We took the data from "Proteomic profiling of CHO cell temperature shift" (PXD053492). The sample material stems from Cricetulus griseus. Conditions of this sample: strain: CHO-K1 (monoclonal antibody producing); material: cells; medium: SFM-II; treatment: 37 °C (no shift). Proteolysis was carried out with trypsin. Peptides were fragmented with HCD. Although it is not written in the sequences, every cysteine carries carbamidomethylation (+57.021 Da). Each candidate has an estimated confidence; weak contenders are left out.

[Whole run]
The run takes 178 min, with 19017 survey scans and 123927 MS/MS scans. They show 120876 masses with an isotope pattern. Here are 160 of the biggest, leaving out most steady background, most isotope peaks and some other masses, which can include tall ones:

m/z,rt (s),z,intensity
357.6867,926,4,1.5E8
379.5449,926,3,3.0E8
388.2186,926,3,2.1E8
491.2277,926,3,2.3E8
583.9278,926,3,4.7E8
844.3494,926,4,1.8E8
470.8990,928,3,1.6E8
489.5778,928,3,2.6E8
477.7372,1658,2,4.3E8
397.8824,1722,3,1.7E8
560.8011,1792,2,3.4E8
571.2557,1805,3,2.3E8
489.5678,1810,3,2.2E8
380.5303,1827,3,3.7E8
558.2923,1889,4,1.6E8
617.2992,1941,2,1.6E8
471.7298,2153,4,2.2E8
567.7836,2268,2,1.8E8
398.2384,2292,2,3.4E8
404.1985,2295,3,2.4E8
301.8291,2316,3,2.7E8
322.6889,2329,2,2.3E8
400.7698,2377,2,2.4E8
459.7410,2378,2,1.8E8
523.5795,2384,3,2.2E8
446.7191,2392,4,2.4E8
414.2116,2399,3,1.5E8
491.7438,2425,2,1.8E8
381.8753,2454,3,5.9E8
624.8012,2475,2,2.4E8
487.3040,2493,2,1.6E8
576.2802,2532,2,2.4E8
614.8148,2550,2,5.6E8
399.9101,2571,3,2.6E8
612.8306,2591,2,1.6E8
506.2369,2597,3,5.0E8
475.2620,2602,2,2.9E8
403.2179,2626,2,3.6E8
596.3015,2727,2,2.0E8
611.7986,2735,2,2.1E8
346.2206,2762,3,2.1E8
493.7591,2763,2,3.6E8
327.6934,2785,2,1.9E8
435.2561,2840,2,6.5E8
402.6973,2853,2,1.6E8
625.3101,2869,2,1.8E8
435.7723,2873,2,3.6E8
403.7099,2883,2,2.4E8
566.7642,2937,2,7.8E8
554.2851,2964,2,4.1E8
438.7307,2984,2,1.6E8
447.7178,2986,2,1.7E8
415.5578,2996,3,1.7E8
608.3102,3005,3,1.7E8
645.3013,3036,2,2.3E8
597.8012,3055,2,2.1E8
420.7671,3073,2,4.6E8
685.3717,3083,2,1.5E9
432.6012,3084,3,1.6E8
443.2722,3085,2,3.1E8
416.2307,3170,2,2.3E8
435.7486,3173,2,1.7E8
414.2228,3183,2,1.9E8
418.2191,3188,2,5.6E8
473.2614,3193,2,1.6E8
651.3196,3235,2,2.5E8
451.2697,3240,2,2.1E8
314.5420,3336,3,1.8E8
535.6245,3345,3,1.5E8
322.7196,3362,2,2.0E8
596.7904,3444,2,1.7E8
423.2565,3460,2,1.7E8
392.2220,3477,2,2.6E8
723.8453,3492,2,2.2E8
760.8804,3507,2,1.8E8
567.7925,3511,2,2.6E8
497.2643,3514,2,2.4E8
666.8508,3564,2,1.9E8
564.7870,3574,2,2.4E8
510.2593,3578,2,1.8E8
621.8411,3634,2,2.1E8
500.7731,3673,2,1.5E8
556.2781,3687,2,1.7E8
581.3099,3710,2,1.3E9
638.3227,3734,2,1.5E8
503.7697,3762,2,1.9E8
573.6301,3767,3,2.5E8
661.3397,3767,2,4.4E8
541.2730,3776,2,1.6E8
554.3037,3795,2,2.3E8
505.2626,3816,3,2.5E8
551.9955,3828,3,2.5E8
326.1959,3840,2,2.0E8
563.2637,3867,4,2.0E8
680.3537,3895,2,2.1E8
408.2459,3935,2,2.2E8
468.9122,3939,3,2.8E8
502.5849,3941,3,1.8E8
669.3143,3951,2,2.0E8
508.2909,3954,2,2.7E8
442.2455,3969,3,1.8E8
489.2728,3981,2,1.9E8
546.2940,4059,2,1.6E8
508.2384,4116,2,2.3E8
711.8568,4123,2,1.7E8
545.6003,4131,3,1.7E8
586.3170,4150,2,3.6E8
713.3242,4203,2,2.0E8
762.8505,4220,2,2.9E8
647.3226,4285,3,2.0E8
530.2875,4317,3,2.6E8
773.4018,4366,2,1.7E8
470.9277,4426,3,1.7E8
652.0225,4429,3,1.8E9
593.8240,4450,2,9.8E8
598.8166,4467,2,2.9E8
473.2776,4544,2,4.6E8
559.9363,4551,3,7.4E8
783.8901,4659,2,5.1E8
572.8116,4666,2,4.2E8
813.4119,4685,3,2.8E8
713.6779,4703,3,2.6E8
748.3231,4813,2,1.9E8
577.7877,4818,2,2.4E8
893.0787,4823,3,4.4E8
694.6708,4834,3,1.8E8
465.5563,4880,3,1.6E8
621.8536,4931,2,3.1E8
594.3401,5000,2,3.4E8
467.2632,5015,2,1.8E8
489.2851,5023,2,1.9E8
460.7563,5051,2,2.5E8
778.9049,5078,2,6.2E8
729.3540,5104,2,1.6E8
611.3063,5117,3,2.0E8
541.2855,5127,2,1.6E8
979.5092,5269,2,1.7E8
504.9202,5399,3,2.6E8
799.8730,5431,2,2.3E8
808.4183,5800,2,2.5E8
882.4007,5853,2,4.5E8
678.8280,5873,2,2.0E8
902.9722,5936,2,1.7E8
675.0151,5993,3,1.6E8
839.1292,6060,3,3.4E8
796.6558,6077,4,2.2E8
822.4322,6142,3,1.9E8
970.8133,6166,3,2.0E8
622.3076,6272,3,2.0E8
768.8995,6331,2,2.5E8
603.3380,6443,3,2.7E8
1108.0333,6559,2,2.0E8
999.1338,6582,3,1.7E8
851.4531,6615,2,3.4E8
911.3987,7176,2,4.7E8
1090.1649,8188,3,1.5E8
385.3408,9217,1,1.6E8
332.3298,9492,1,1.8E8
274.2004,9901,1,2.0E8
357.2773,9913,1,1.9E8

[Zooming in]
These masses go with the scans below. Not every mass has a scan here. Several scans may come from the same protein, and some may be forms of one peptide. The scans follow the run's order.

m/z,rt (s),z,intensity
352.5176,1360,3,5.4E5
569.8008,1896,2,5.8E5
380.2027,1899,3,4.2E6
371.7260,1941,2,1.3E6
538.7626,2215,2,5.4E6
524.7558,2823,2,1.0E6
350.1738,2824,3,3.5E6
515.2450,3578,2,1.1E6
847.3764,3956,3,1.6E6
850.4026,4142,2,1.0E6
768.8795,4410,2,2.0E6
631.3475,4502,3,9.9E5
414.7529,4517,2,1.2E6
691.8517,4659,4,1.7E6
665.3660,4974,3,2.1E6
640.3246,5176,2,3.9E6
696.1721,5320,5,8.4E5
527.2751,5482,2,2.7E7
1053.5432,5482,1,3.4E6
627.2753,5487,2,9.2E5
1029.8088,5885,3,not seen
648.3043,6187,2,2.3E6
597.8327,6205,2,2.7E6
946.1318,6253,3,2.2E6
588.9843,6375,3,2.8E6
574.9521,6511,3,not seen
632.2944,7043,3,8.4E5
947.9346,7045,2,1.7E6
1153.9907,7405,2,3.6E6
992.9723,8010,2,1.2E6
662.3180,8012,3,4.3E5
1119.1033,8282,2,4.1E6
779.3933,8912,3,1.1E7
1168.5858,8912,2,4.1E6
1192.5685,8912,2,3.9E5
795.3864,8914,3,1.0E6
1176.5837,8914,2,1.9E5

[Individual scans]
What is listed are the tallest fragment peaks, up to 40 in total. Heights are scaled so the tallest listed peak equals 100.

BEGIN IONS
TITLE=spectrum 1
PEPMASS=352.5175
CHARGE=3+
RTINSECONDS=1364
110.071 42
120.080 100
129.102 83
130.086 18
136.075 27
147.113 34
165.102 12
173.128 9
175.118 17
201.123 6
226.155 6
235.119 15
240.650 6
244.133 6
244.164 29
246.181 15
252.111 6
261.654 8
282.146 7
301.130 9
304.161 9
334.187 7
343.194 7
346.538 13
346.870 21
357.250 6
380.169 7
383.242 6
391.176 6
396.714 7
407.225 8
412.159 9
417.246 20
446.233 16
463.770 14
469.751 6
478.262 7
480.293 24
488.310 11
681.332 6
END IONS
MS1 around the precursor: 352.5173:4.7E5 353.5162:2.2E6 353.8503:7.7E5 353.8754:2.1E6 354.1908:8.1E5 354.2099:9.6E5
Annotation: 110.071: Imm-H | 120.080: Imm-F | 129.102: y1-18 | 130.086: y1-17 | 136.075: Imm-Y | 147.113: y1 | 235.119: HP internal | 240.650: y4^2+ | 246.181: y2 | 301.130: YH internal | 334.187: PHV internal | 383.242: y3 | 480.293: y4
Likeliest peptide: FQYHPHVK, high
From: DDB1- and CUL4-associated factor 13 (Dcaf13, A0A8C2MZ60)

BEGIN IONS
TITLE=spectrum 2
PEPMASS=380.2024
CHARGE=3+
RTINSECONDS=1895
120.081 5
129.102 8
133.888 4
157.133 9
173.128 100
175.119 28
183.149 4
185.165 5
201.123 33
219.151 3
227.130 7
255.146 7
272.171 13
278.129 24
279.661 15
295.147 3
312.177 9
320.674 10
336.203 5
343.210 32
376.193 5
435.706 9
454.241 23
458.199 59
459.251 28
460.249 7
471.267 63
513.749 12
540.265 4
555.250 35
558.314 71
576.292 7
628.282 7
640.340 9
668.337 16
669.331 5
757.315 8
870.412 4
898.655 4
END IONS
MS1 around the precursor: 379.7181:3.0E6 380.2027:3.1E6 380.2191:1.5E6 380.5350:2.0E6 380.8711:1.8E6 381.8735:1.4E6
Annotation: 175.119: y1 | 255.146: y2-17 | 272.171: y2 | 278.129: b5^2+ | 343.210: y3 | 454.241: y4-17 | 458.199: b4 | 471.267: y4 | 555.250: b5 | 640.340: a6 | 668.337: b6
Likeliest peptide: DRGEPLQAPR, high
From: Gag polyprotein (gag, A0A7T1TE35)

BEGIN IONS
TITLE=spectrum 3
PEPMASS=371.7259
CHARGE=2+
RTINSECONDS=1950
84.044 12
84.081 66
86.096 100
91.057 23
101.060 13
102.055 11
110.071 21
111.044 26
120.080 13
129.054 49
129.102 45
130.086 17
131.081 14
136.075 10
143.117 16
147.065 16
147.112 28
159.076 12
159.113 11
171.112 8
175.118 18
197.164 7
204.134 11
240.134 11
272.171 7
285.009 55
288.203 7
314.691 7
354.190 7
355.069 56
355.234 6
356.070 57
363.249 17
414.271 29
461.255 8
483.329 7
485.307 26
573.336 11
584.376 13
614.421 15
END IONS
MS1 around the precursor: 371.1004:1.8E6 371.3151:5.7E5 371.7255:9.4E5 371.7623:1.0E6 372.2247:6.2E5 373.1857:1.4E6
Annotation: 84.081: Imm-K-17 | 86.096: Imm-L/I | 129.102: y1-18 | 130.086: y1-17 | 131.081: a2 | 147.112: y1 | 159.076: b2 | 204.134: y2 | 240.134: b3-18 | 414.271: y4 | 485.307: y5 | 584.376: y6
Likeliest peptide: ASVAPLGK, high
From: 3-beta-hydroxysteroid-Delta(8), Delta(7)-isomerase (Ebp, G3HNE2)

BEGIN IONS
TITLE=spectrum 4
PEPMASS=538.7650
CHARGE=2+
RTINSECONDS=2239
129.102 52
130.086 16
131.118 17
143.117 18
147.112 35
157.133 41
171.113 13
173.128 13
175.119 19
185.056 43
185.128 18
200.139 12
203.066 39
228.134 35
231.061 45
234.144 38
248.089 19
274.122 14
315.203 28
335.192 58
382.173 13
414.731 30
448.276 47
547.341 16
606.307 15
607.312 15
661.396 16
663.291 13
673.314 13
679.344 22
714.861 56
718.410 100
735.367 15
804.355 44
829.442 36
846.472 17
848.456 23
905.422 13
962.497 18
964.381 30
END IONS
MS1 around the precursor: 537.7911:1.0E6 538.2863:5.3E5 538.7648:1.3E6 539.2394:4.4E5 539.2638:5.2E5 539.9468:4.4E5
Annotation: 129.102: y1-18 | 130.086: y1-17 | 147.112: y1 | 203.066: a2 | 231.061: b2 | 234.144: y2 | 335.192: y3 | 414.731: y8-18^2+ | 448.276: y4 | 547.341: y5 | 718.410: y7 | 829.442: y8-17 | 846.472: y8
Likeliest peptide: DDQGNVLTSK, high
From: Aldose reductase-related protein 2 (AKR1B8, O08782)
Another precursor seems to contribute: ICMNEDPAK (2+, m/z 539.24): 274.122: b2 | 315.203: y3 | 673.314: y6 | 804.355: y7 | 964.381: y8

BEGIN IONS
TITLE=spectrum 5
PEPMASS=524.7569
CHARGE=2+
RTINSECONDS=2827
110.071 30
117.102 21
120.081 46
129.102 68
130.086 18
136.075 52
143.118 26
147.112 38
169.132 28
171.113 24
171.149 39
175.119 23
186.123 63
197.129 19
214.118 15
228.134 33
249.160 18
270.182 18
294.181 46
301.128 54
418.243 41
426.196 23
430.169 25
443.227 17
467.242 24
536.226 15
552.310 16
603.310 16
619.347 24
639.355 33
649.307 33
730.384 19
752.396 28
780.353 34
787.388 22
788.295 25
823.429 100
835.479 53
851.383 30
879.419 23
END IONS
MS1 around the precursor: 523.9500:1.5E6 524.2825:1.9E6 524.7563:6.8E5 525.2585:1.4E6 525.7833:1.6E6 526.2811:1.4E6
Annotation: 110.071: Imm-H | 120.081: Imm-F | 129.102: y1-18 | 130.086: y1-17 | 136.075: Imm-Y | 147.112: y1 | 294.181: y2 | 301.128: b2 | 430.169: b3 | 443.227: y7^2+ | 619.347: y5 | 730.384: y6-18
Likeliest peptide: YHEPIDFK, fairly high / YHEPLDFK, very low
Leucine and isoleucine cannot be told apart here.
From: Gag polyprotein (gag, A0A7T1TE35)
Another precursor seems to contribute: AVVMISCNR (2+, m/z 525.26): 171.113: b2 | 175.119: y1 | 270.182: b3 | 536.226: y4 | 649.307: y5 | 780.353: y6 | 879.419: y7

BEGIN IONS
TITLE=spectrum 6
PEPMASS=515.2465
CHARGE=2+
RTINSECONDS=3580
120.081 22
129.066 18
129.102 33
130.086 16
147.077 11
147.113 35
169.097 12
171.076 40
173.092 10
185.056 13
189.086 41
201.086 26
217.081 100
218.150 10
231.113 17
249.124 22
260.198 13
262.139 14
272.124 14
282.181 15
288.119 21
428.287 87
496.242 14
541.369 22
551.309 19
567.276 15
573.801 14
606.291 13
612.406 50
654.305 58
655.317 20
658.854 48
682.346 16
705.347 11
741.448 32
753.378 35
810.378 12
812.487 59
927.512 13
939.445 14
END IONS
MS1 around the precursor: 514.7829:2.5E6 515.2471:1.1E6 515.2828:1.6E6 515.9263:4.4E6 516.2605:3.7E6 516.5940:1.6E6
Annotation: 120.081: Imm-F | 129.102: y1-18 | 130.086: y1-17 | 147.113: y1 | 249.124: a2 | 262.139: y2 | 496.242: y4 | 567.276: y5 | 654.305: y6 | 753.378: y7
Likeliest peptide: EFVSASFDK, high
From: DDB1- and CUL4-associated factor 13 (Dcaf13, A0A8C2MZ60)
Another precursor seems to contribute: TDAEALPALK (2+, m/z 514.78): 217.081: b2 | 260.198: y2 | 288.119: b3 | 428.287: y4 | 541.369: y5 | 612.406: y6 | 741.448: y7 | 812.487: y8 | 927.512: y9

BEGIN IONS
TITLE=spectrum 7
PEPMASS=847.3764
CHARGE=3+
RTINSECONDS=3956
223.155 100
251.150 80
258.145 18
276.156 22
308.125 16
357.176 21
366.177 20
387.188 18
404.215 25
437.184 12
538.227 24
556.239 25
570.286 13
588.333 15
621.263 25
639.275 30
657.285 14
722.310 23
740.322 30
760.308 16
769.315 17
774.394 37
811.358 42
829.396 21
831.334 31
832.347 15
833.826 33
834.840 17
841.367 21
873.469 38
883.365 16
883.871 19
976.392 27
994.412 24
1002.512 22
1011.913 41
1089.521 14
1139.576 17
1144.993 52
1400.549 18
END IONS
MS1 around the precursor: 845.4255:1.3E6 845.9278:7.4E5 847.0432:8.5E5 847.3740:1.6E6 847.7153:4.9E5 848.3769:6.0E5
Annotation: 223.155: a2 | 251.150: b2 | 258.145: y2-18 | 276.156: y2 | 357.176: VGEA internal | 366.177: b3 | 387.188: y3-17 | 404.215: y3 | 570.286: y10^2+ | 588.333: y5 | 760.308: b6 | 769.315: b12^2+ | 774.394: y7 | 831.334: b7 | 833.826: b13^2+ | 841.367: parent-17^3+ | 873.469: y8 | 883.365: b14^2+ | 883.871: b14^2+ isotope | 976.392: b16^2+ | 994.412: b8 | 1002.512: y9 | 1011.913: b17^2+ | 1139.576: y10 | 1144.993: y19^2+ | 1400.549: b11
Likeliest peptide: HIDCAYAYYNEHEVGEAIQEK picked at isotope +1, high
From: Aldose reductase-related protein 2 (AKR1B8, O08782)

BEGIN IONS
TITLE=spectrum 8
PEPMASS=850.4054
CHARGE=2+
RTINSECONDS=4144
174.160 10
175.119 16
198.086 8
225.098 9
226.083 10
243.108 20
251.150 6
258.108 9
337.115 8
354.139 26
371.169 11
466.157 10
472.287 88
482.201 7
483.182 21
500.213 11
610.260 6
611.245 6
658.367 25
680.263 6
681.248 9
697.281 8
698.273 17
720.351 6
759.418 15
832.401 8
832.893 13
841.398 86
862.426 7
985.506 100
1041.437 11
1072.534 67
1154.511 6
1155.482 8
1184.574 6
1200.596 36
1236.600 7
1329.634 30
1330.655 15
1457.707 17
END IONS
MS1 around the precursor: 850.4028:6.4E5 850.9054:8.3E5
Annotation: 175.119: y1 | 225.098: b2-18 | 226.083: b2-17 | 243.108: b2 | 258.108: QE internal | 354.139: b3-17 | 371.169: b3 | 472.287: y4 | 482.201: b4-18 | 483.182: b4-17 | 500.213: b4 | 610.260: b5-18 | 611.245: b5-17 | 658.367: y5 | 697.281: b6-18 | 698.273: b6-17 | 720.351: y12-18^2+ | 759.418: y6 | 841.398: parent-18^2+ | 985.506: y8 | 1072.534: y9 | 1200.596: y10 | 1329.634: y11 | 1457.707: y12
Likeliest peptide: QNQEQSPETWPSLR, high
From: Gag polyprotein (gag, A0A7T1TE35)

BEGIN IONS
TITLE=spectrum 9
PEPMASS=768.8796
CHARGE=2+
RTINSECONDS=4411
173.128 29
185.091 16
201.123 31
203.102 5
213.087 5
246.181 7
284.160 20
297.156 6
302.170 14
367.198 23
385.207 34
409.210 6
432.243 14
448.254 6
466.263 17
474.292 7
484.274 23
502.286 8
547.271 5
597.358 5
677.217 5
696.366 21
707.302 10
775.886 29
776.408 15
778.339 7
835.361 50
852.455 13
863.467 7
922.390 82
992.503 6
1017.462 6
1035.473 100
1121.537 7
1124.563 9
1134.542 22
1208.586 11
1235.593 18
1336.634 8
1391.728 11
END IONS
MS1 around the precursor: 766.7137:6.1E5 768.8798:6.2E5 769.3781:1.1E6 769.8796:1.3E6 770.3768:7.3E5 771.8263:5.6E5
Annotation: 173.128: a2 | 185.091: TT-18 internal | 201.123: b2 | 203.102: TT internal | 246.181: y2 | 284.160: b3-18 | 302.170: b3 | 385.207: b4-18 | 432.243: y4 | 474.292: a5 | 484.274: b5-18 | 502.286: b5 | 547.271: y5 | 597.358: b6-18 | 707.302: y6 | 778.339: y7 | 835.361: y8 | 922.390: y9 | 1017.462: y10-18 | 1035.473: y10 | 1134.542: y11 | 1235.593: y12 | 1336.634: y13
Likeliest peptide: SLTTVLSGACDGEVK, high
From: DDB1- and CUL4-associated factor 13 (Dcaf13, A0A8C2MZ60)

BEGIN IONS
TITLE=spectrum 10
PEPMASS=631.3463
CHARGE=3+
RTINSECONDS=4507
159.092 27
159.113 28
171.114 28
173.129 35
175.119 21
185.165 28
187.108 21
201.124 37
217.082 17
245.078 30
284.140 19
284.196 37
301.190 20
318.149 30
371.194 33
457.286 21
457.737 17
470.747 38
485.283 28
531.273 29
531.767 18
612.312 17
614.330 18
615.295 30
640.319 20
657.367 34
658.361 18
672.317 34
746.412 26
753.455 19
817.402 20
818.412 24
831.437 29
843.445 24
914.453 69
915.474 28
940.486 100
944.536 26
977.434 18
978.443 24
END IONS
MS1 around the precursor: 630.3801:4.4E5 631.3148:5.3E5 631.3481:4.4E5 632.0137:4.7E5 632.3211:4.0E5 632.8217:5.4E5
Annotation: 159.092: Imm-W | 185.165: a2 | 301.190: y3 | 470.747: y8^2+ | 640.319: y6-17 | 657.367: y6 | 753.455: b7 | 831.437: y15-18^2+ | 843.445: y7 | 940.486: y8
Likeliest peptide: VLKPTVDAQPWLQDGPK, fairly high
From: LIM domain-containing protein 1 (H671_4g13220, A0A061I149)

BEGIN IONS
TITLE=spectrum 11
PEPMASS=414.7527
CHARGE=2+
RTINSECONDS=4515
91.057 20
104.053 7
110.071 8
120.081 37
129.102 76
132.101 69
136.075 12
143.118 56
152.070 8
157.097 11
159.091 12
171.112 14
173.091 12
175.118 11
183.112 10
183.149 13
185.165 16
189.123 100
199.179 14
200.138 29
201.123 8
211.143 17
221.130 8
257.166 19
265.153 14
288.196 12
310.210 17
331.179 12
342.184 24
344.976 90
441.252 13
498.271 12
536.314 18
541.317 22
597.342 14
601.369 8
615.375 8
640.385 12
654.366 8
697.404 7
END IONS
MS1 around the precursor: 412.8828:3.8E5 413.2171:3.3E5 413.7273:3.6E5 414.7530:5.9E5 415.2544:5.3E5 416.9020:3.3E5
Annotation: 104.053: Imm-M | 132.101: y1 | 171.112: y2-18 | 183.112: b2-17 | 189.123: y2 | 200.138: b2 | 310.210: PIV internal | 331.179: b3 | 342.184: MPI internal | 441.252: MPIV internal | 541.317: b5 | 640.385: b6 | 697.404: b7
Likeliest peptide: AKMPIVGL, high
From: Aldose reductase-related protein 2 (AKR1B8, O08782)

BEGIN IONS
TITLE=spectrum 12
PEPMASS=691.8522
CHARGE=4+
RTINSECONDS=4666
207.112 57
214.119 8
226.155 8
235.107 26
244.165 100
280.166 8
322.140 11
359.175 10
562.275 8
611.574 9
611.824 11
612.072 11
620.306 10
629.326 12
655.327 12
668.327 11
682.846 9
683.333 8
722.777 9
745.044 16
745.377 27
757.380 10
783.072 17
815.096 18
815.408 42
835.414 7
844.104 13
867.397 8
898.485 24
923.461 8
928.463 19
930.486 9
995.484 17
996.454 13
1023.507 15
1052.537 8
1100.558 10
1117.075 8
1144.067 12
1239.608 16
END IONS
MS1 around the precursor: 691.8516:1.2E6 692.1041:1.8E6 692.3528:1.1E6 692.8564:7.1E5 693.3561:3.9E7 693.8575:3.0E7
Annotation: 207.112: a2 | 226.155: y2-18 | 235.107: b2 | 244.165: y2 | 322.140: b3 | 562.275: b11-17^2+ | 611.574: y22^4+ | 611.824: y22^4+ isotope | 612.072: y22^4+ 2nd isotope | 620.306: y11^2+ | 655.327: b18^3+ | 745.044: y20^3+ | 745.377: y20^3+ isotope | 815.096: y22^3+ | 844.104: y23^3+ | 898.485: y8 | 930.486: y16-18^2+ | 1117.075: y20^2+ | 1239.608: y11
Likeliest peptide: AYSPLGSPNRPWAKPEDPSLLEDPK, fairly high
From: Aldose reductase-related protein 2 (AKR1B8, O08782)

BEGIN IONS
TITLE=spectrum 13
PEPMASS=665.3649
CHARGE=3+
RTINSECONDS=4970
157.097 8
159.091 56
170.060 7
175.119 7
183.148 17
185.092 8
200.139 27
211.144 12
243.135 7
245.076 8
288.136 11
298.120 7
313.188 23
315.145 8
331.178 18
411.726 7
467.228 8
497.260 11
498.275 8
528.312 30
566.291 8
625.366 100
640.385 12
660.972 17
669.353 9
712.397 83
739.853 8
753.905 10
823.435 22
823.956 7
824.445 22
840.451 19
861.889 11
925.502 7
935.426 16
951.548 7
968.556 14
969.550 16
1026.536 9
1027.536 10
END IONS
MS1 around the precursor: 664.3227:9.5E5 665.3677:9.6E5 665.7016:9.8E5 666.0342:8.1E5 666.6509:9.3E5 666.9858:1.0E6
Against scan 11, the neutral mass is about 1165.58 Da heavier. Shared peaks include scan 11's b2, b3 and b6.
Annotation: 157.097: VG internal | 159.091: Imm-W | 183.148: PI-28 internal | 185.092: SP internal | 200.139: b2 | 211.144: PI internal | 288.136: TW internal | 313.188: y6^2+ | 315.145: WQ internal | 331.178: b3 | 411.726: y8-18^2+ | 528.312: y5 | 625.366: y6 | 640.385: b6 | 712.397: y7 | 823.435: y8-17 | 824.445: y8-17 isotope | 840.451: y8 | 968.556: b10 | 1026.536: y9 | 1027.536: y9 isotope
Likeliest peptide: AKMPIVGLGTWQSPPGQVK, fairly high
From: Aldose reductase-related protein 2 (AKR1B8, O08782)

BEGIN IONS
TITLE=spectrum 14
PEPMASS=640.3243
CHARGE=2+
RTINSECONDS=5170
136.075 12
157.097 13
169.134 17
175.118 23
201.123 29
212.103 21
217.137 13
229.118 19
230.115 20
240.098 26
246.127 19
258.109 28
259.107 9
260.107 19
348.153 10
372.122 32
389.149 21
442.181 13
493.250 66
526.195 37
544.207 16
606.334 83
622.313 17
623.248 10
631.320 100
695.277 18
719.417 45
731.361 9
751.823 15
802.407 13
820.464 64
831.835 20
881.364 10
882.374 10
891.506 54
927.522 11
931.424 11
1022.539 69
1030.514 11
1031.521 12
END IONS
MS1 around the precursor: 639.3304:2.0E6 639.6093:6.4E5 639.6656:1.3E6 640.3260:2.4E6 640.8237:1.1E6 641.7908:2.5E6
Annotation: 175.118: y1 | 230.115: a2 | 240.098: b2-18 | 258.109: b2 | 372.122: b3-17 | 389.149: b3 | 493.250: y4 | 544.207: b5-17 | 606.334: y5 | 631.320: parent-18^2+ | 719.417: y6 | 820.464: y7 | 891.506: y8 | 1022.539: y9
Likeliest peptide: QEMATILGFNR, high
From: Aldose reductase-related protein 2 (AKR1B8, O08782)

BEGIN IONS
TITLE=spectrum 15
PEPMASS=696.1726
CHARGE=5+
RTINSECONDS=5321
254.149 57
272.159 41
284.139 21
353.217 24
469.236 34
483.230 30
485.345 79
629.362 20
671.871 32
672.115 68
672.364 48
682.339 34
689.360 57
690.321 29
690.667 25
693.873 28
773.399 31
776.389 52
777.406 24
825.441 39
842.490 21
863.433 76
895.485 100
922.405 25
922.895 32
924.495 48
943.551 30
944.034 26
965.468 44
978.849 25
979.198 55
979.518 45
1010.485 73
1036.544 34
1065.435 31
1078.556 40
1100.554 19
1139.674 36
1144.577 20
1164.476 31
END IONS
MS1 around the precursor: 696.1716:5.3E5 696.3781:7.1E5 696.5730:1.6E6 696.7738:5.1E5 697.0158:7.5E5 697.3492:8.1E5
Annotation: 254.149: b3-18 | 272.159: b3 | 353.217: b4-18 | 485.345: y4 | 825.441: y22^3+ | 842.490: y7 | 895.485: y24^3+ | 924.495: y25^3+ | 978.849: y26^3+ | 1139.674: y10
Likeliest peptide: GITVTAYSPLGSPNRPWAKPEDPSLLEDPKIK, fairly high
From: Aldose reductase-related protein 2 (AKR1B8, O08782)

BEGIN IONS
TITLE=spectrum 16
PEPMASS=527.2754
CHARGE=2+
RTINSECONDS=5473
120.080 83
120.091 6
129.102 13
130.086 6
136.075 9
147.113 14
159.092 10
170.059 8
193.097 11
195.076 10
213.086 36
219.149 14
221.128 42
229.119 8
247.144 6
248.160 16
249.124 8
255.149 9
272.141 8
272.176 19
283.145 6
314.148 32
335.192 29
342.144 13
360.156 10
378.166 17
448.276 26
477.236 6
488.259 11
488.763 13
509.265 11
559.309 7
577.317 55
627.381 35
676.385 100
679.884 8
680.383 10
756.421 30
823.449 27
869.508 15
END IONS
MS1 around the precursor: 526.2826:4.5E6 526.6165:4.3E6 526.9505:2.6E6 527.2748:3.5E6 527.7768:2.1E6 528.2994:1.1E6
Annotation: 120.080: Imm-F | 129.102: y1-18 | 130.086: y1-17 | 147.113: y1 | 213.086: b2-18 | 219.149: FV-28 internal | 221.128: TF-28 internal | 229.119: VE internal | 247.144: FV internal | 248.160: y2 | 249.124: TF internal | 335.192: y3 | 360.156: b3-18 | 378.166: b3 | 448.276: y4 | 477.236: b4 | 559.309: y5-18 | 577.317: y5 | 676.385: y6 | 823.449: y7
Likeliest peptide: [Acetyl]-STFVELSTK, high
From: Aldose reductase-related protein 2 (AKR1B8, O08782)

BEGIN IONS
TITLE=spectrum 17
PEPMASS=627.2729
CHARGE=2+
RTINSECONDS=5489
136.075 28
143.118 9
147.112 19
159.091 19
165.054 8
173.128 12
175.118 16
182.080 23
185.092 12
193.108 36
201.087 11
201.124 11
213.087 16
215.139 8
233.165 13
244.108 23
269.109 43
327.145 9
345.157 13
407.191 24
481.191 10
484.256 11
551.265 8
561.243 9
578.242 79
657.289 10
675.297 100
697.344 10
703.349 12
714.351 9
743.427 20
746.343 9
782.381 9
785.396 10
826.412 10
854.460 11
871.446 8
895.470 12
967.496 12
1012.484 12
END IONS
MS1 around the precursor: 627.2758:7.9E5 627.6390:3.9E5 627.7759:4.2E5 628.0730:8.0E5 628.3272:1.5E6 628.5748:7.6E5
Annotation: 136.075: Imm-Y | 159.091: Imm-W | 182.080: y1 | 185.092: PD-28 internal | 213.087: PD internal | 244.108: b2 | 269.109: y2 | 327.145: b3-18 | 345.157: b3 | 407.191: PPPD internal | 481.191: y4 | 561.243: b5-18 | 578.242: y5 | 657.289: y6-18 | 675.297: y6 | 746.343: y7
Likeliest peptide: GWTYAPPPDSY, high
From: Gag polyprotein (gag, A0A7T1TE35)

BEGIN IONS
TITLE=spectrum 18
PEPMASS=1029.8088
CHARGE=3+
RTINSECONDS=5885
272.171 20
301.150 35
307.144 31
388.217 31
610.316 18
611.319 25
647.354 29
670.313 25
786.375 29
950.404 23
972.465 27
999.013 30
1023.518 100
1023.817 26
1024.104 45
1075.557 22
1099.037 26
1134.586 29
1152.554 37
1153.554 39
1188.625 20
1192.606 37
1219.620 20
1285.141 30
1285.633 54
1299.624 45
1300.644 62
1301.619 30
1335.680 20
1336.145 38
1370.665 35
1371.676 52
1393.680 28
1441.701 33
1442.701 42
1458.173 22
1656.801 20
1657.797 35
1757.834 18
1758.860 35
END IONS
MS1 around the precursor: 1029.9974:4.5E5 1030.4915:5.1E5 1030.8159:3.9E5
Annotation: 307.144: y2 | 647.354: y6 | 950.404: b17^2+ | 999.013: y18^2+ | 1023.817: parent-18^3+ | 1075.557: y10 | 1134.586: y21^2+ | 1188.625: y11 | 1285.141: y24^2+ | 1285.633: y12-18 | 1335.680: y25^2+
Likeliest peptide: [Acetyl]-MEDTGEDASIHRLEGTDLNSQVGGLICK, fairly high
From: Pre-mRNA-splicing factor ATP-dependent RNA helicase PRP16 (Dhx38, G3HAH5)

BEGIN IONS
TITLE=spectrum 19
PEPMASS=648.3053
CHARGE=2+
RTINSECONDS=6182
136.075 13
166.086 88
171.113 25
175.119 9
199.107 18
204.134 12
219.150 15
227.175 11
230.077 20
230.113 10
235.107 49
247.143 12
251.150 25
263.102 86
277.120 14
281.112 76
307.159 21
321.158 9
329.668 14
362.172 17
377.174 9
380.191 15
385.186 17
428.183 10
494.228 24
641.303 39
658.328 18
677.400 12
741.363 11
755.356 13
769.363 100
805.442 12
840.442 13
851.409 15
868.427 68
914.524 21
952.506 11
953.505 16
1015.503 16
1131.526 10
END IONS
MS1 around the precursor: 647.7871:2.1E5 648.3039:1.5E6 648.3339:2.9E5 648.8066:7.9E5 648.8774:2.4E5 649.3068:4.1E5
Annotation: 166.086: y1 | 219.150: VF-28 internal | 247.143: VF internal | 251.150: b2 | 263.102: y2-18 | 281.112: y2 | 321.158: b5^2+ | 362.172: VFD internal | 380.191: b3 | 385.186: b6^2+ | 428.183: y3 | 494.228: b4 | 641.303: b5 | 741.363: a6 | 769.363: b6 | 851.409: b7-17 | 868.427: b7 | 1015.503: b8
Likeliest peptide: IHENFQVFDF, high
From: Aldose reductase-related protein 2 (AKR1B8, O08782)

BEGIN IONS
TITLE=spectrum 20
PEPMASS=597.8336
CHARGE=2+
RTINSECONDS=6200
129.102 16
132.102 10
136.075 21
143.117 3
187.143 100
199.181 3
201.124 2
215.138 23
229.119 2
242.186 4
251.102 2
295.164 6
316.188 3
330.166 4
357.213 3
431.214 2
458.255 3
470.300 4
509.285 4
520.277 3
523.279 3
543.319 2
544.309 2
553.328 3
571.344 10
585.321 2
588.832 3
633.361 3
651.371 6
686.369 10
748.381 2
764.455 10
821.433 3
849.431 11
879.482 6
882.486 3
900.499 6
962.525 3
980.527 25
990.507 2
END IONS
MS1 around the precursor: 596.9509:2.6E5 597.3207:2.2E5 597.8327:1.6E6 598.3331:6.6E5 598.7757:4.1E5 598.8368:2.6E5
Annotation: 132.102: y1 | 136.075: Imm-Y | 187.143: a2 | 201.124: DL-28 internal | 215.138: b2 | 229.119: DL internal | 242.186: LK internal | 295.164: y2 | 316.188: b3 | 330.166: LTD internal | 357.213: DLK internal | 431.214: b4 | 470.300: DLKL internal | 520.277: KLDY internal | 523.279: y4 | 588.832: parent-18^2+ | 633.361: y5-18 | 651.371: y5 | 764.455: y6 | 879.482: y7 | 882.486: b8-18 | 900.499: b8 | 962.525: y8-18 | 980.527: y8
Likeliest peptide: TLTDLKLDYL, high
From: Aldose reductase-related protein 2 (AKR1B8, O08782)

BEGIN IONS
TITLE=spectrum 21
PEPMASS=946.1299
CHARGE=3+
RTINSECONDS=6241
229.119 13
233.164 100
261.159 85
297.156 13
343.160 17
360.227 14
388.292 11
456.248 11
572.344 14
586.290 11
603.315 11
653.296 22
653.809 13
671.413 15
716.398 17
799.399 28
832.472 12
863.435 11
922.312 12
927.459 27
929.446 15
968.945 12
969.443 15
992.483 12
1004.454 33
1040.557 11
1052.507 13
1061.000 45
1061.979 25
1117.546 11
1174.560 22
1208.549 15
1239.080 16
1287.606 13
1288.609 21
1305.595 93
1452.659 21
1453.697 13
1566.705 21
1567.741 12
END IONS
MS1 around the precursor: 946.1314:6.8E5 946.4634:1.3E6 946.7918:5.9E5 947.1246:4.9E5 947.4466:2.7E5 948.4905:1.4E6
Annotation: 229.119: VE internal | 233.164: a2 | 261.159: b2 | 343.160: VEN internal | 360.227: b3 | 388.292: y3 | 456.248: LVEN internal | 586.290: b5-17 | 603.315: b5 | 653.296: y11^2+ | 716.398: b6 | 863.435: y7 | 968.945: y16^2+ | 969.443: y16^2+ isotope | 992.483: y8 | 1004.454: y17^2+ | 1052.507: y18-17^2+ | 1061.000: y18^2+ | 1117.546: y19^2+ | 1174.560: y20^2+ | 1208.549: y10 | 1239.080: y21^2+ | 1287.606: y11-18 | 1288.609: y22^2+ | 1305.595: y11 | 1452.659: y12 | 1566.705: y13
Likeliest peptide: FLVENILANQQNFPSEENDMDKIK, high
From: Ras-related protein Rab (Rab32, G3I7B3)

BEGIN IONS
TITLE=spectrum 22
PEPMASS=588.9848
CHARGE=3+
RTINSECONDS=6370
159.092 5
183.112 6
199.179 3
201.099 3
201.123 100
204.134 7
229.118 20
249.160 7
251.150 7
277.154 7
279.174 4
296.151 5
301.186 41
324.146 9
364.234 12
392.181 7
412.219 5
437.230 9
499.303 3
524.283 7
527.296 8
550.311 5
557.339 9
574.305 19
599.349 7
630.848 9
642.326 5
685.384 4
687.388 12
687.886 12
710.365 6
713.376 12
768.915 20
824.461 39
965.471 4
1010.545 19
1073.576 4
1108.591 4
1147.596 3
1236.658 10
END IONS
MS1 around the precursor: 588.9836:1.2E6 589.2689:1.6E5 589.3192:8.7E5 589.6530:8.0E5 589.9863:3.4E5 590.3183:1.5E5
Annotation: 159.092: Imm-W | 201.123: a2 | 204.134: y2 | 229.118: b2 | 249.160: LY-28 internal | 251.150: IH internal | 277.154: LY internal | 296.151: HW-28 internal | 301.186: y3 | 324.146: HW internal | 364.234: LIH internal | 392.181: b3 | 412.219: y4-17 | 437.230: IHW internal | 524.283: PQGLQ internal | 527.296: YLIH internal | 550.311: LIHW internal | 574.305: y10^2+ | 599.349: y6 | 630.848: y11^2+ | 687.388: y12^2+ | 687.886: y12^2+ isotope | 768.915: y13^2+ | 824.461: y8 | 1010.545: y9 | 1147.596: y10
Likeliest peptide: DLYLIHWPQGLQPGK, high
From: Aldose reductase-related protein 2 (AKR1B8, O08782)

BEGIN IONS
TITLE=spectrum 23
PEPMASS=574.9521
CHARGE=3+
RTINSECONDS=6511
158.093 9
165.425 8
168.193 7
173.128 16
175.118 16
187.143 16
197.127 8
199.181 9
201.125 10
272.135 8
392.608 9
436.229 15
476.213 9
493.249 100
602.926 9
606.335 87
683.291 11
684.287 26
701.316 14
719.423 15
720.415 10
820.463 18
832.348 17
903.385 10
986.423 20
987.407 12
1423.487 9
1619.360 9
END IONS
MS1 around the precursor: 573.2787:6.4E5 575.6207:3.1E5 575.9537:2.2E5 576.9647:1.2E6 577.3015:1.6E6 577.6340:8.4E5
Relative to scan 14, this peptide measures about 443.20 Da heavier. Shared peaks include that scan's y1, y4, y5, y6 and y7. Shifted by that mass: that scan's b2 to 701.316 (b6 here), b3 to 832.348 (b7 here).
Annotation: 158.093: y1-17 | 175.118: y1 | 272.135: y2-17 | 436.229: y3 | 493.249: y4 | 606.335: y5 | 683.291: b6-18 | 684.287: b6-17 | 701.316: b6 | 719.423: y6 | 820.463: y7 | 832.348: b7 | 903.385: b8 | 986.423: b9-18 | 987.407: b9-17
Likeliest peptide: QLSDQEMATILGFNR, high
From: Aldose reductase-related protein 2 (AKR1B8, O08782)

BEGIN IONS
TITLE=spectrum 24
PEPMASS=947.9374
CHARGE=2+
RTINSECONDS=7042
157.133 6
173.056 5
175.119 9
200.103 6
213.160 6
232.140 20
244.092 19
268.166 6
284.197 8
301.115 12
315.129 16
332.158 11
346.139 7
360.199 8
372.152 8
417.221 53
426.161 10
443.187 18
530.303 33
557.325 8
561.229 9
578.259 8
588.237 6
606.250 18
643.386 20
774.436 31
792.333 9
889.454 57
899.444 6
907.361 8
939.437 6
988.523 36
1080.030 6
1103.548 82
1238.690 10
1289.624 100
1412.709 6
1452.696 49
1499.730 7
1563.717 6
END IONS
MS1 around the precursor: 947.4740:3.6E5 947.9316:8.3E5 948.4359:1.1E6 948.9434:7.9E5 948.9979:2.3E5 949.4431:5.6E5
Annotation: 173.056: GD internal | 175.119: y1 | 200.103: b3 | 232.140: y2 | 244.092: DQ internal | 284.197: LLG internal | 301.115: GDQ internal | 315.129: b4 | 360.199: y3 | 372.152: AGDQ internal | 417.221: y4 | 426.161: b5-17 | 443.187: b5 | 530.303: y5 | 578.259: a6 | 588.237: b6-18 | 606.250: b6 | 643.386: y6 | 774.436: y7 | 792.333: b7 | 889.454: y8 | 907.361: b8 | 939.437: parent-17^2+ | 988.523: y9 | 1103.548: y10 | 1289.624: y11 | 1452.696: y12 | 1563.717: y13-17
Likeliest peptide: AAGDQYWDVDMLLGQGR, high
From: Gag polyprotein (gag, A0A7T1TE35)

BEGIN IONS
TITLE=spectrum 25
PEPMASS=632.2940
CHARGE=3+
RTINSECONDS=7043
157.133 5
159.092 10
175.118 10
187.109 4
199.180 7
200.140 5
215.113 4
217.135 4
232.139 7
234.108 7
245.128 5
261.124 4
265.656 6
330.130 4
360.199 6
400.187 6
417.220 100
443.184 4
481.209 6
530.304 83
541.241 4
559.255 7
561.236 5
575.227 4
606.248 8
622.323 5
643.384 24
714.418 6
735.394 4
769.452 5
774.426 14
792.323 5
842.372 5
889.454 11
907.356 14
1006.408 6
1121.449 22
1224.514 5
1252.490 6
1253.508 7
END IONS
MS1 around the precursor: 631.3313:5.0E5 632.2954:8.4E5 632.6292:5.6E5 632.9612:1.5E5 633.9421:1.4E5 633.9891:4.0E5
The same neutral mass as scan 24, in a different charge state and at about the same time. Shared peaks include scan 24's y1, y2, y3, y4, y5, y6, y7 and y8.
Annotation: 159.092: Imm-W | 175.118: y1 | 215.113: y2-17 | 232.139: y2 | 265.656: y5^2+ | 330.130: DVD internal | 360.199: y3 | 400.187: y4-17 | 417.220: y4 | 443.184: b5 | 530.304: y5 | 606.248: b6 | 643.384: y6 | 774.426: y7 | 792.323: b7 | 889.454: y8 | 907.356: b8 | 1006.408: b9 | 1121.449: b10 | 1252.490: b11
Likeliest peptide: AAGDQYWDVDMLLGQGR, high
From: Gag polyprotein (gag, A0A7T1TE35)

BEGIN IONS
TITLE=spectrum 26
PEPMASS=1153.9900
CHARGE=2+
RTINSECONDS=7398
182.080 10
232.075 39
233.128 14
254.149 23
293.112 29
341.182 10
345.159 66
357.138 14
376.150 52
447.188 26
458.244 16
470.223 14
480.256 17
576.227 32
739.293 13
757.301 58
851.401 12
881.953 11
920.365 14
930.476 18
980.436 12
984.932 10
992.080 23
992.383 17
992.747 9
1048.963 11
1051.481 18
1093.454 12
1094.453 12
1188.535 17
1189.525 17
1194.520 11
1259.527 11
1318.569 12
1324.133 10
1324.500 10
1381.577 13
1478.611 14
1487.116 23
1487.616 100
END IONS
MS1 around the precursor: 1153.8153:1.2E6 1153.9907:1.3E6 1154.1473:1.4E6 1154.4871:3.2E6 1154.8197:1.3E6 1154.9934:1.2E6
Annotation: 182.080: y1 | 232.075: b2 | 293.112: y2-18 | 345.159: b3 | 376.150: PYD internal | 447.188: PYDA internal | 458.244: b4 | 576.227: PYDAE internal | 739.293: y6-18 | 757.301: y6 | 920.365: y7
Likeliest peptide: ACLLPETVNMEEYPYDAEY, fairly high
From: Aldose reductase-related protein 2 (AKR1B8, O08782)
Another precursor seems to contribute: LSGTEPDDEEYQEFEEMLEHAEGAQDFASR (3+, m/z 1153.82): 480.256: y4 | 851.401: y8 | 980.436: y9 | 1051.481: y10 | 1188.535: y11

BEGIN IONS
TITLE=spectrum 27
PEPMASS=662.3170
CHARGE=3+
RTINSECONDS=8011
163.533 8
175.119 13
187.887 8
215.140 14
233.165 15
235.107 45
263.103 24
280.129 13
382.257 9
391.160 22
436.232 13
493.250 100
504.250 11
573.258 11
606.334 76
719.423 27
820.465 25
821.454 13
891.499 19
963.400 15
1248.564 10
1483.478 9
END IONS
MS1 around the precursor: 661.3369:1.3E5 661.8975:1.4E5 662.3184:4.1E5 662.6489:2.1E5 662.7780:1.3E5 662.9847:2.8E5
Relative to scan 23, the neutral mass is about 262.09 Da heavier. Recurring here: that scan's y1, y3, y4, y5, y6 and y7. Shifted by that mass: scan 23's b6 to 963.400 (b8 here).
Annotation: 175.119: y1 | 215.140: TI internal | 235.107: a2 | 263.103: b2 | 391.160: b3 | 436.232: y3 | 493.250: y4 | 504.250: b4 | 573.258: b5-18 | 606.334: y5 | 719.423: y6 | 820.465: y7 | 891.499: y8 | 963.400: b8
Likeliest peptide: DFQLSDQEMATILGFNR, high
From: Aldose reductase-related protein 2 (AKR1B8, O08782)

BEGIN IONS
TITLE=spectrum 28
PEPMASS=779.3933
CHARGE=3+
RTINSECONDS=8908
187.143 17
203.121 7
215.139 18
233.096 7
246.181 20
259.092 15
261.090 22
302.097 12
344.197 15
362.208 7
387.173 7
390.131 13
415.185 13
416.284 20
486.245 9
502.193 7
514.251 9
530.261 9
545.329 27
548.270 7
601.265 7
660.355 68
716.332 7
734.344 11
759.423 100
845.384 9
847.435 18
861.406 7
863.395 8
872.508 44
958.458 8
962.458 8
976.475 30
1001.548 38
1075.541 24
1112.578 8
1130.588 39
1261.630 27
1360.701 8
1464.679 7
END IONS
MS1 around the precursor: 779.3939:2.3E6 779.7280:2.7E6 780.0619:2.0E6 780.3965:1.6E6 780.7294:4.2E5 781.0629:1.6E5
Annotation: 187.143: a2 | 215.139: b2 | 233.096: ME-28 internal | 246.181: y2 | 259.092: EE internal | 261.090: ME internal | 302.097: DEG internal | 344.197: b3-18 | 362.208: b3 | 390.131: MEE internal | 416.284: y4 | 502.193: DAWE internal | 545.329: y5 | 660.355: y6 | 759.423: y7 | 847.435: b7 | 872.508: y8 | 958.458: b8-18 | 976.475: b8 | 1001.548: y9 | 1075.541: b9 | 1112.578: y10-18 | 1130.588: y10 | 1261.630: y11 | 1360.701: y12 | 1464.679: b12
Likeliest peptide: ITFLDAWEVMEELVDEGLVK, high
From: Aldose reductase-related protein 2 (AKR1B8, O08782)

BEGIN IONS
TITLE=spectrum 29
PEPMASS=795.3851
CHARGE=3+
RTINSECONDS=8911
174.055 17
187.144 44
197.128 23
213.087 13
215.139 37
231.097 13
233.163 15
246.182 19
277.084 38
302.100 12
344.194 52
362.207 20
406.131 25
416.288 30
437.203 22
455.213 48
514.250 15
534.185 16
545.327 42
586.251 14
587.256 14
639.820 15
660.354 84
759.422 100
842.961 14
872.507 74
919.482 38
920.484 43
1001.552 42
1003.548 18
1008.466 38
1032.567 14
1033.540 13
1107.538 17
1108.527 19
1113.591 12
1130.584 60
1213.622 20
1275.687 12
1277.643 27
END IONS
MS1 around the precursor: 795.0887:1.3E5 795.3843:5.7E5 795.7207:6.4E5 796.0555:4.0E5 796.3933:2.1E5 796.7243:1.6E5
Relative to scan 28, the neutral mass is about 47.98 Da heavier. Shared peaks include scan 28's y2, y4, y5, y6, y7, y8, y9 and y10.
Annotation: 187.144: a2 | 197.128: b2-18 | 215.139: b2 | 246.182: y2 | 277.084: M[Oxidation]E internal | 302.100: DEG internal | 344.194: b3-18 | 362.207: b3 | 416.288: y4 | 534.185: DAW[Dioxidation]E internal | 545.327: y5 | 660.354: y6 | 759.422: y7 | 872.507: y8 | 1001.552: y9 | 1008.466: b8 | 1107.538: b9 | 1130.584: y10 | 1213.622: y11-64 | 1277.643: y11
Likeliest peptide: ITFLDAW[Dioxidation]EVM[Oxidation]EELVDEGLVK, fairly high
From: Aldose reductase-related protein 2 (AKR1B8, O08782)

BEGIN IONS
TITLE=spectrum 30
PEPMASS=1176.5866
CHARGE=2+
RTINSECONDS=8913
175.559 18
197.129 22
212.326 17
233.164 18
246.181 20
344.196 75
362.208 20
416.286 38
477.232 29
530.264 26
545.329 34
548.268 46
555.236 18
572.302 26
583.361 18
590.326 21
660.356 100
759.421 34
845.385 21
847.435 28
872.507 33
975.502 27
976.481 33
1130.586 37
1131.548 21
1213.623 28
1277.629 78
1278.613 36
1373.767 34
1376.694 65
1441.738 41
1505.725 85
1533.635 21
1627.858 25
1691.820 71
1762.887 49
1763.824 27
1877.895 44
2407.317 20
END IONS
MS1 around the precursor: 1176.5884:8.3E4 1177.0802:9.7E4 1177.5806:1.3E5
Compared with scan 28, this peptide measures about 16.00 Da heavier. Shared peaks include scan 28's b8, y2, y4, y5, y6, y7, y8 and y10. Shifted by that mass: scan 28's y11 to 1277.629, y12 to 1376.694.
Annotation: 197.129: b2-18 | 246.181: y2 | 344.196: b3-18 | 362.208: b3 | 416.286: y4 | 477.232: TFLD internal | 545.329: y5 | 572.302: b5-18 | 590.326: b5 | 660.356: y6 | 759.421: y7 | 847.435: b7 | 872.507: y8 | 976.481: b8 | 1130.586: y10 | 1213.623: y11-64 | 1277.629: y11 | 1376.694: y12 | 1441.738: y13-64 | 1505.725: y13 | 1691.820: y14 | 1877.895: y16
Likeliest peptide: ITFLDAWEVM[Oxidation]EELVDEGLVK, high
From: Aldose reductase-related protein 2 (AKR1B8, O08782)

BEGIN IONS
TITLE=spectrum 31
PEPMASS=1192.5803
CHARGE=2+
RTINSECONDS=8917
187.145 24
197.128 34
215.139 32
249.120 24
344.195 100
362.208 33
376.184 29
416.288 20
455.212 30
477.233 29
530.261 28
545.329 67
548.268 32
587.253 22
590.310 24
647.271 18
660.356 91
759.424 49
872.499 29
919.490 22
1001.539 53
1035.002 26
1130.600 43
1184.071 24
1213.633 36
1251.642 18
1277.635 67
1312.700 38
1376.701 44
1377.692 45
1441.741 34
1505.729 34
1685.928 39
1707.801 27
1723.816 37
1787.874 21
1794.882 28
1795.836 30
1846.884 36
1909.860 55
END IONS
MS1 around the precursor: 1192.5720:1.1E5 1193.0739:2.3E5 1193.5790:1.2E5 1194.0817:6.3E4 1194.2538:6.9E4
The same neutral mass as scan 29, at another charge and at about the same time. The peaks in common include scan 29's y4, y5, y6, y7, y8, y9, y10 and y11.
Annotation: 187.145: a2 | 197.128: b2-18 | 215.139: b2 | 344.195: b3-18 | 362.208: b3 | 376.184: FLD internal | 416.288: y4 | 477.233: TFLD internal | 545.329: y5 | 590.310: b5 | 660.356: y6 | 759.424: y7 | 872.499: y8 | 1001.539: y9 | 1130.600: y10 | 1184.071: parent-17^2+ | 1213.633: y11-64 | 1277.635: y11 | 1312.700: y12-64 | 1376.701: y12 | 1441.741: y13-64 | 1505.729: y13 | 1723.816: y14 | 1794.882: y15 | 1909.860: y16
Likeliest peptide: ITFLDAW[Dioxidation]EVM[Oxidation]EELVDEGLVK, fairly high
From: Aldose reductase-related protein 2 (AKR1B8, O08782)

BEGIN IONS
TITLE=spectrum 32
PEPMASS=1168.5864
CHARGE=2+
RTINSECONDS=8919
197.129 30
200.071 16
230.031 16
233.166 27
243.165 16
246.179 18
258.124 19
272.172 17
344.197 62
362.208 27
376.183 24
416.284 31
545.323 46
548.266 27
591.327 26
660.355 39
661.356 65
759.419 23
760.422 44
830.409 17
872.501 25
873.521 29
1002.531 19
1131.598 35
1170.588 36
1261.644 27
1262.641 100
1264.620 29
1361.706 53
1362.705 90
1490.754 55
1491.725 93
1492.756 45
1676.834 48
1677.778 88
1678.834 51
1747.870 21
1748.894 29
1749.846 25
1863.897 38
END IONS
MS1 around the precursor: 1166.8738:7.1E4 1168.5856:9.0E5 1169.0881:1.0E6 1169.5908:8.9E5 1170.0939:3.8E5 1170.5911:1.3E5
Same neutral mass as scan 28, at another charge and at about the same time. Shared peaks include scan 28's b3, y2, y4, y5, y6, y7, y8 and y11.
Annotation: 197.129: b2-18 | 246.179: y2 | 344.197: b3-18 | 362.208: b3 | 376.183: FLD internal | 416.284: y4 | 545.323: y5 | 660.355: y6 | 661.356: b6 | 759.419: y7 | 872.501: y8 | 1261.644: y11 | 1676.834: b14
Likeliest peptide: ITFLDAWEVMEELVDEGLVK, fairly high
From: Aldose reductase-related protein 2 (AKR1B8, O08782)

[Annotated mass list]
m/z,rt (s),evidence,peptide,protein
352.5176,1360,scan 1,FQYHPHVK,Dcaf13
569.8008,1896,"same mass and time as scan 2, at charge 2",DRGEPLQAPR,gag
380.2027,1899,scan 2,DRGEPLQAPR,gag
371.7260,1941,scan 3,ASVAPLGK,Ebp
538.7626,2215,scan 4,DDQGNVLTSK,AKR1B8
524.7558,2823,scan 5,YHEPIDFK,gag
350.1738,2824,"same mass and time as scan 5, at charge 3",YHEPIDFK,gag
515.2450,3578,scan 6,EFVSASFDK,Dcaf13
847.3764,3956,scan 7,HIDCAYAYYNEHEVGEAIQEK picked at isotope +1,AKR1B8
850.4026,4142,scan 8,QNQEQSPETWPSLR,gag
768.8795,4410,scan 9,SLTTVLSGACDGEVK,Dcaf13
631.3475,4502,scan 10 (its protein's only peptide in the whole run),VLKPTVDAQPWLQDGPK,LIM domain-containing protein 1 (A0A061I149) (rests on one peptide)
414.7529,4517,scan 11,AKMPIVGL,AKR1B8
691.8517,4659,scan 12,AYSPLGSPNRPWAKPEDPSLLEDPK,AKR1B8
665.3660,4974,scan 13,AKMPIVGLGTWQSPPGQVK,AKR1B8
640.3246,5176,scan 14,QEMATILGFNR,AKR1B8
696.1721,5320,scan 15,GITVTAYSPLGSPNRPWAKPEDPSLLEDPKIK,AKR1B8
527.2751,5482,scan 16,[Acetyl]-STFVELSTK,AKR1B8
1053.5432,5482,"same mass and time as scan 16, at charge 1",[Acetyl]-STFVELSTK,AKR1B8
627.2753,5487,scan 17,GWTYAPPPDSY,gag
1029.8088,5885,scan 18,[Acetyl]-MEDTGEDASIHRLEGTDLNSQVGGLICK,Dhx38
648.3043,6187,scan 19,IHENFQVFDF,AKR1B8
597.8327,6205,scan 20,TLTDLKLDYL,AKR1B8
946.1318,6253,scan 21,FLVENILANQQNFPSEENDMDKIK,Rab32
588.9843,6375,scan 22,DLYLIHWPQGLQPGK,AKR1B8
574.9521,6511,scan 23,QLSDQEMATILGFNR,AKR1B8
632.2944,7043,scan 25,AAGDQYWDVDMLLGQGR,gag
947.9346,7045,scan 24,AAGDQYWDVDMLLGQGR,gag
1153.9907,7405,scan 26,ACLLPETVNMEEYPYDAEY,AKR1B8
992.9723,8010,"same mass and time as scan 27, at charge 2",DFQLSDQEMATILGFNR,AKR1B8
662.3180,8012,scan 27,DFQLSDQEMATILGFNR,AKR1B8
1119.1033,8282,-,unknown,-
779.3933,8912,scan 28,ITFLDAWEVMEELVDEGLVK,AKR1B8
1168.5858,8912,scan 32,ITFLDAWEVMEELVDEGLVK,AKR1B8
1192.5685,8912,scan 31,ITFLDAW[Dioxidation]EVM[Oxidation]EELVDEGLVK,AKR1B8
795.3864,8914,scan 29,ITFLDAW[Dioxidation]EVM[Oxidation]EELVDEGLVK,AKR1B8
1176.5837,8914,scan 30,ITFLDAWEVM[Oxidation]EELVDEGLVK,AKR1B8

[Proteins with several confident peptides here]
- Scans 1, 6 and 9: 3 peptides of DDB1- and CUL4-associated factor 13 (Dcaf13, A0A8C2MZ60). These scans cover residues 78-92, 296-304 and 381-388 of its 445 residues.
- Scans 2, 5, 8, 17, 24 and 25: 5 peptides of Gag polyprotein (gag, A0A7T1TE35). These scans cover residues 246-253, 322-338, 559-572 and 576-596 of its 596 residues.
- Scans 4, 7, 11, 12, 13, 14, 15, 16, 19, 20, 22, 23, 26, 27, 28, 29, 30, 31 and 32: 15 peptides of Aldose reductase-related protein 2 (AKR1B8, O08782). These scans cover residues 2-29, 42-62, 96-120, 126-155, 204-235, 270-294 and 298-316 of its 316 residues.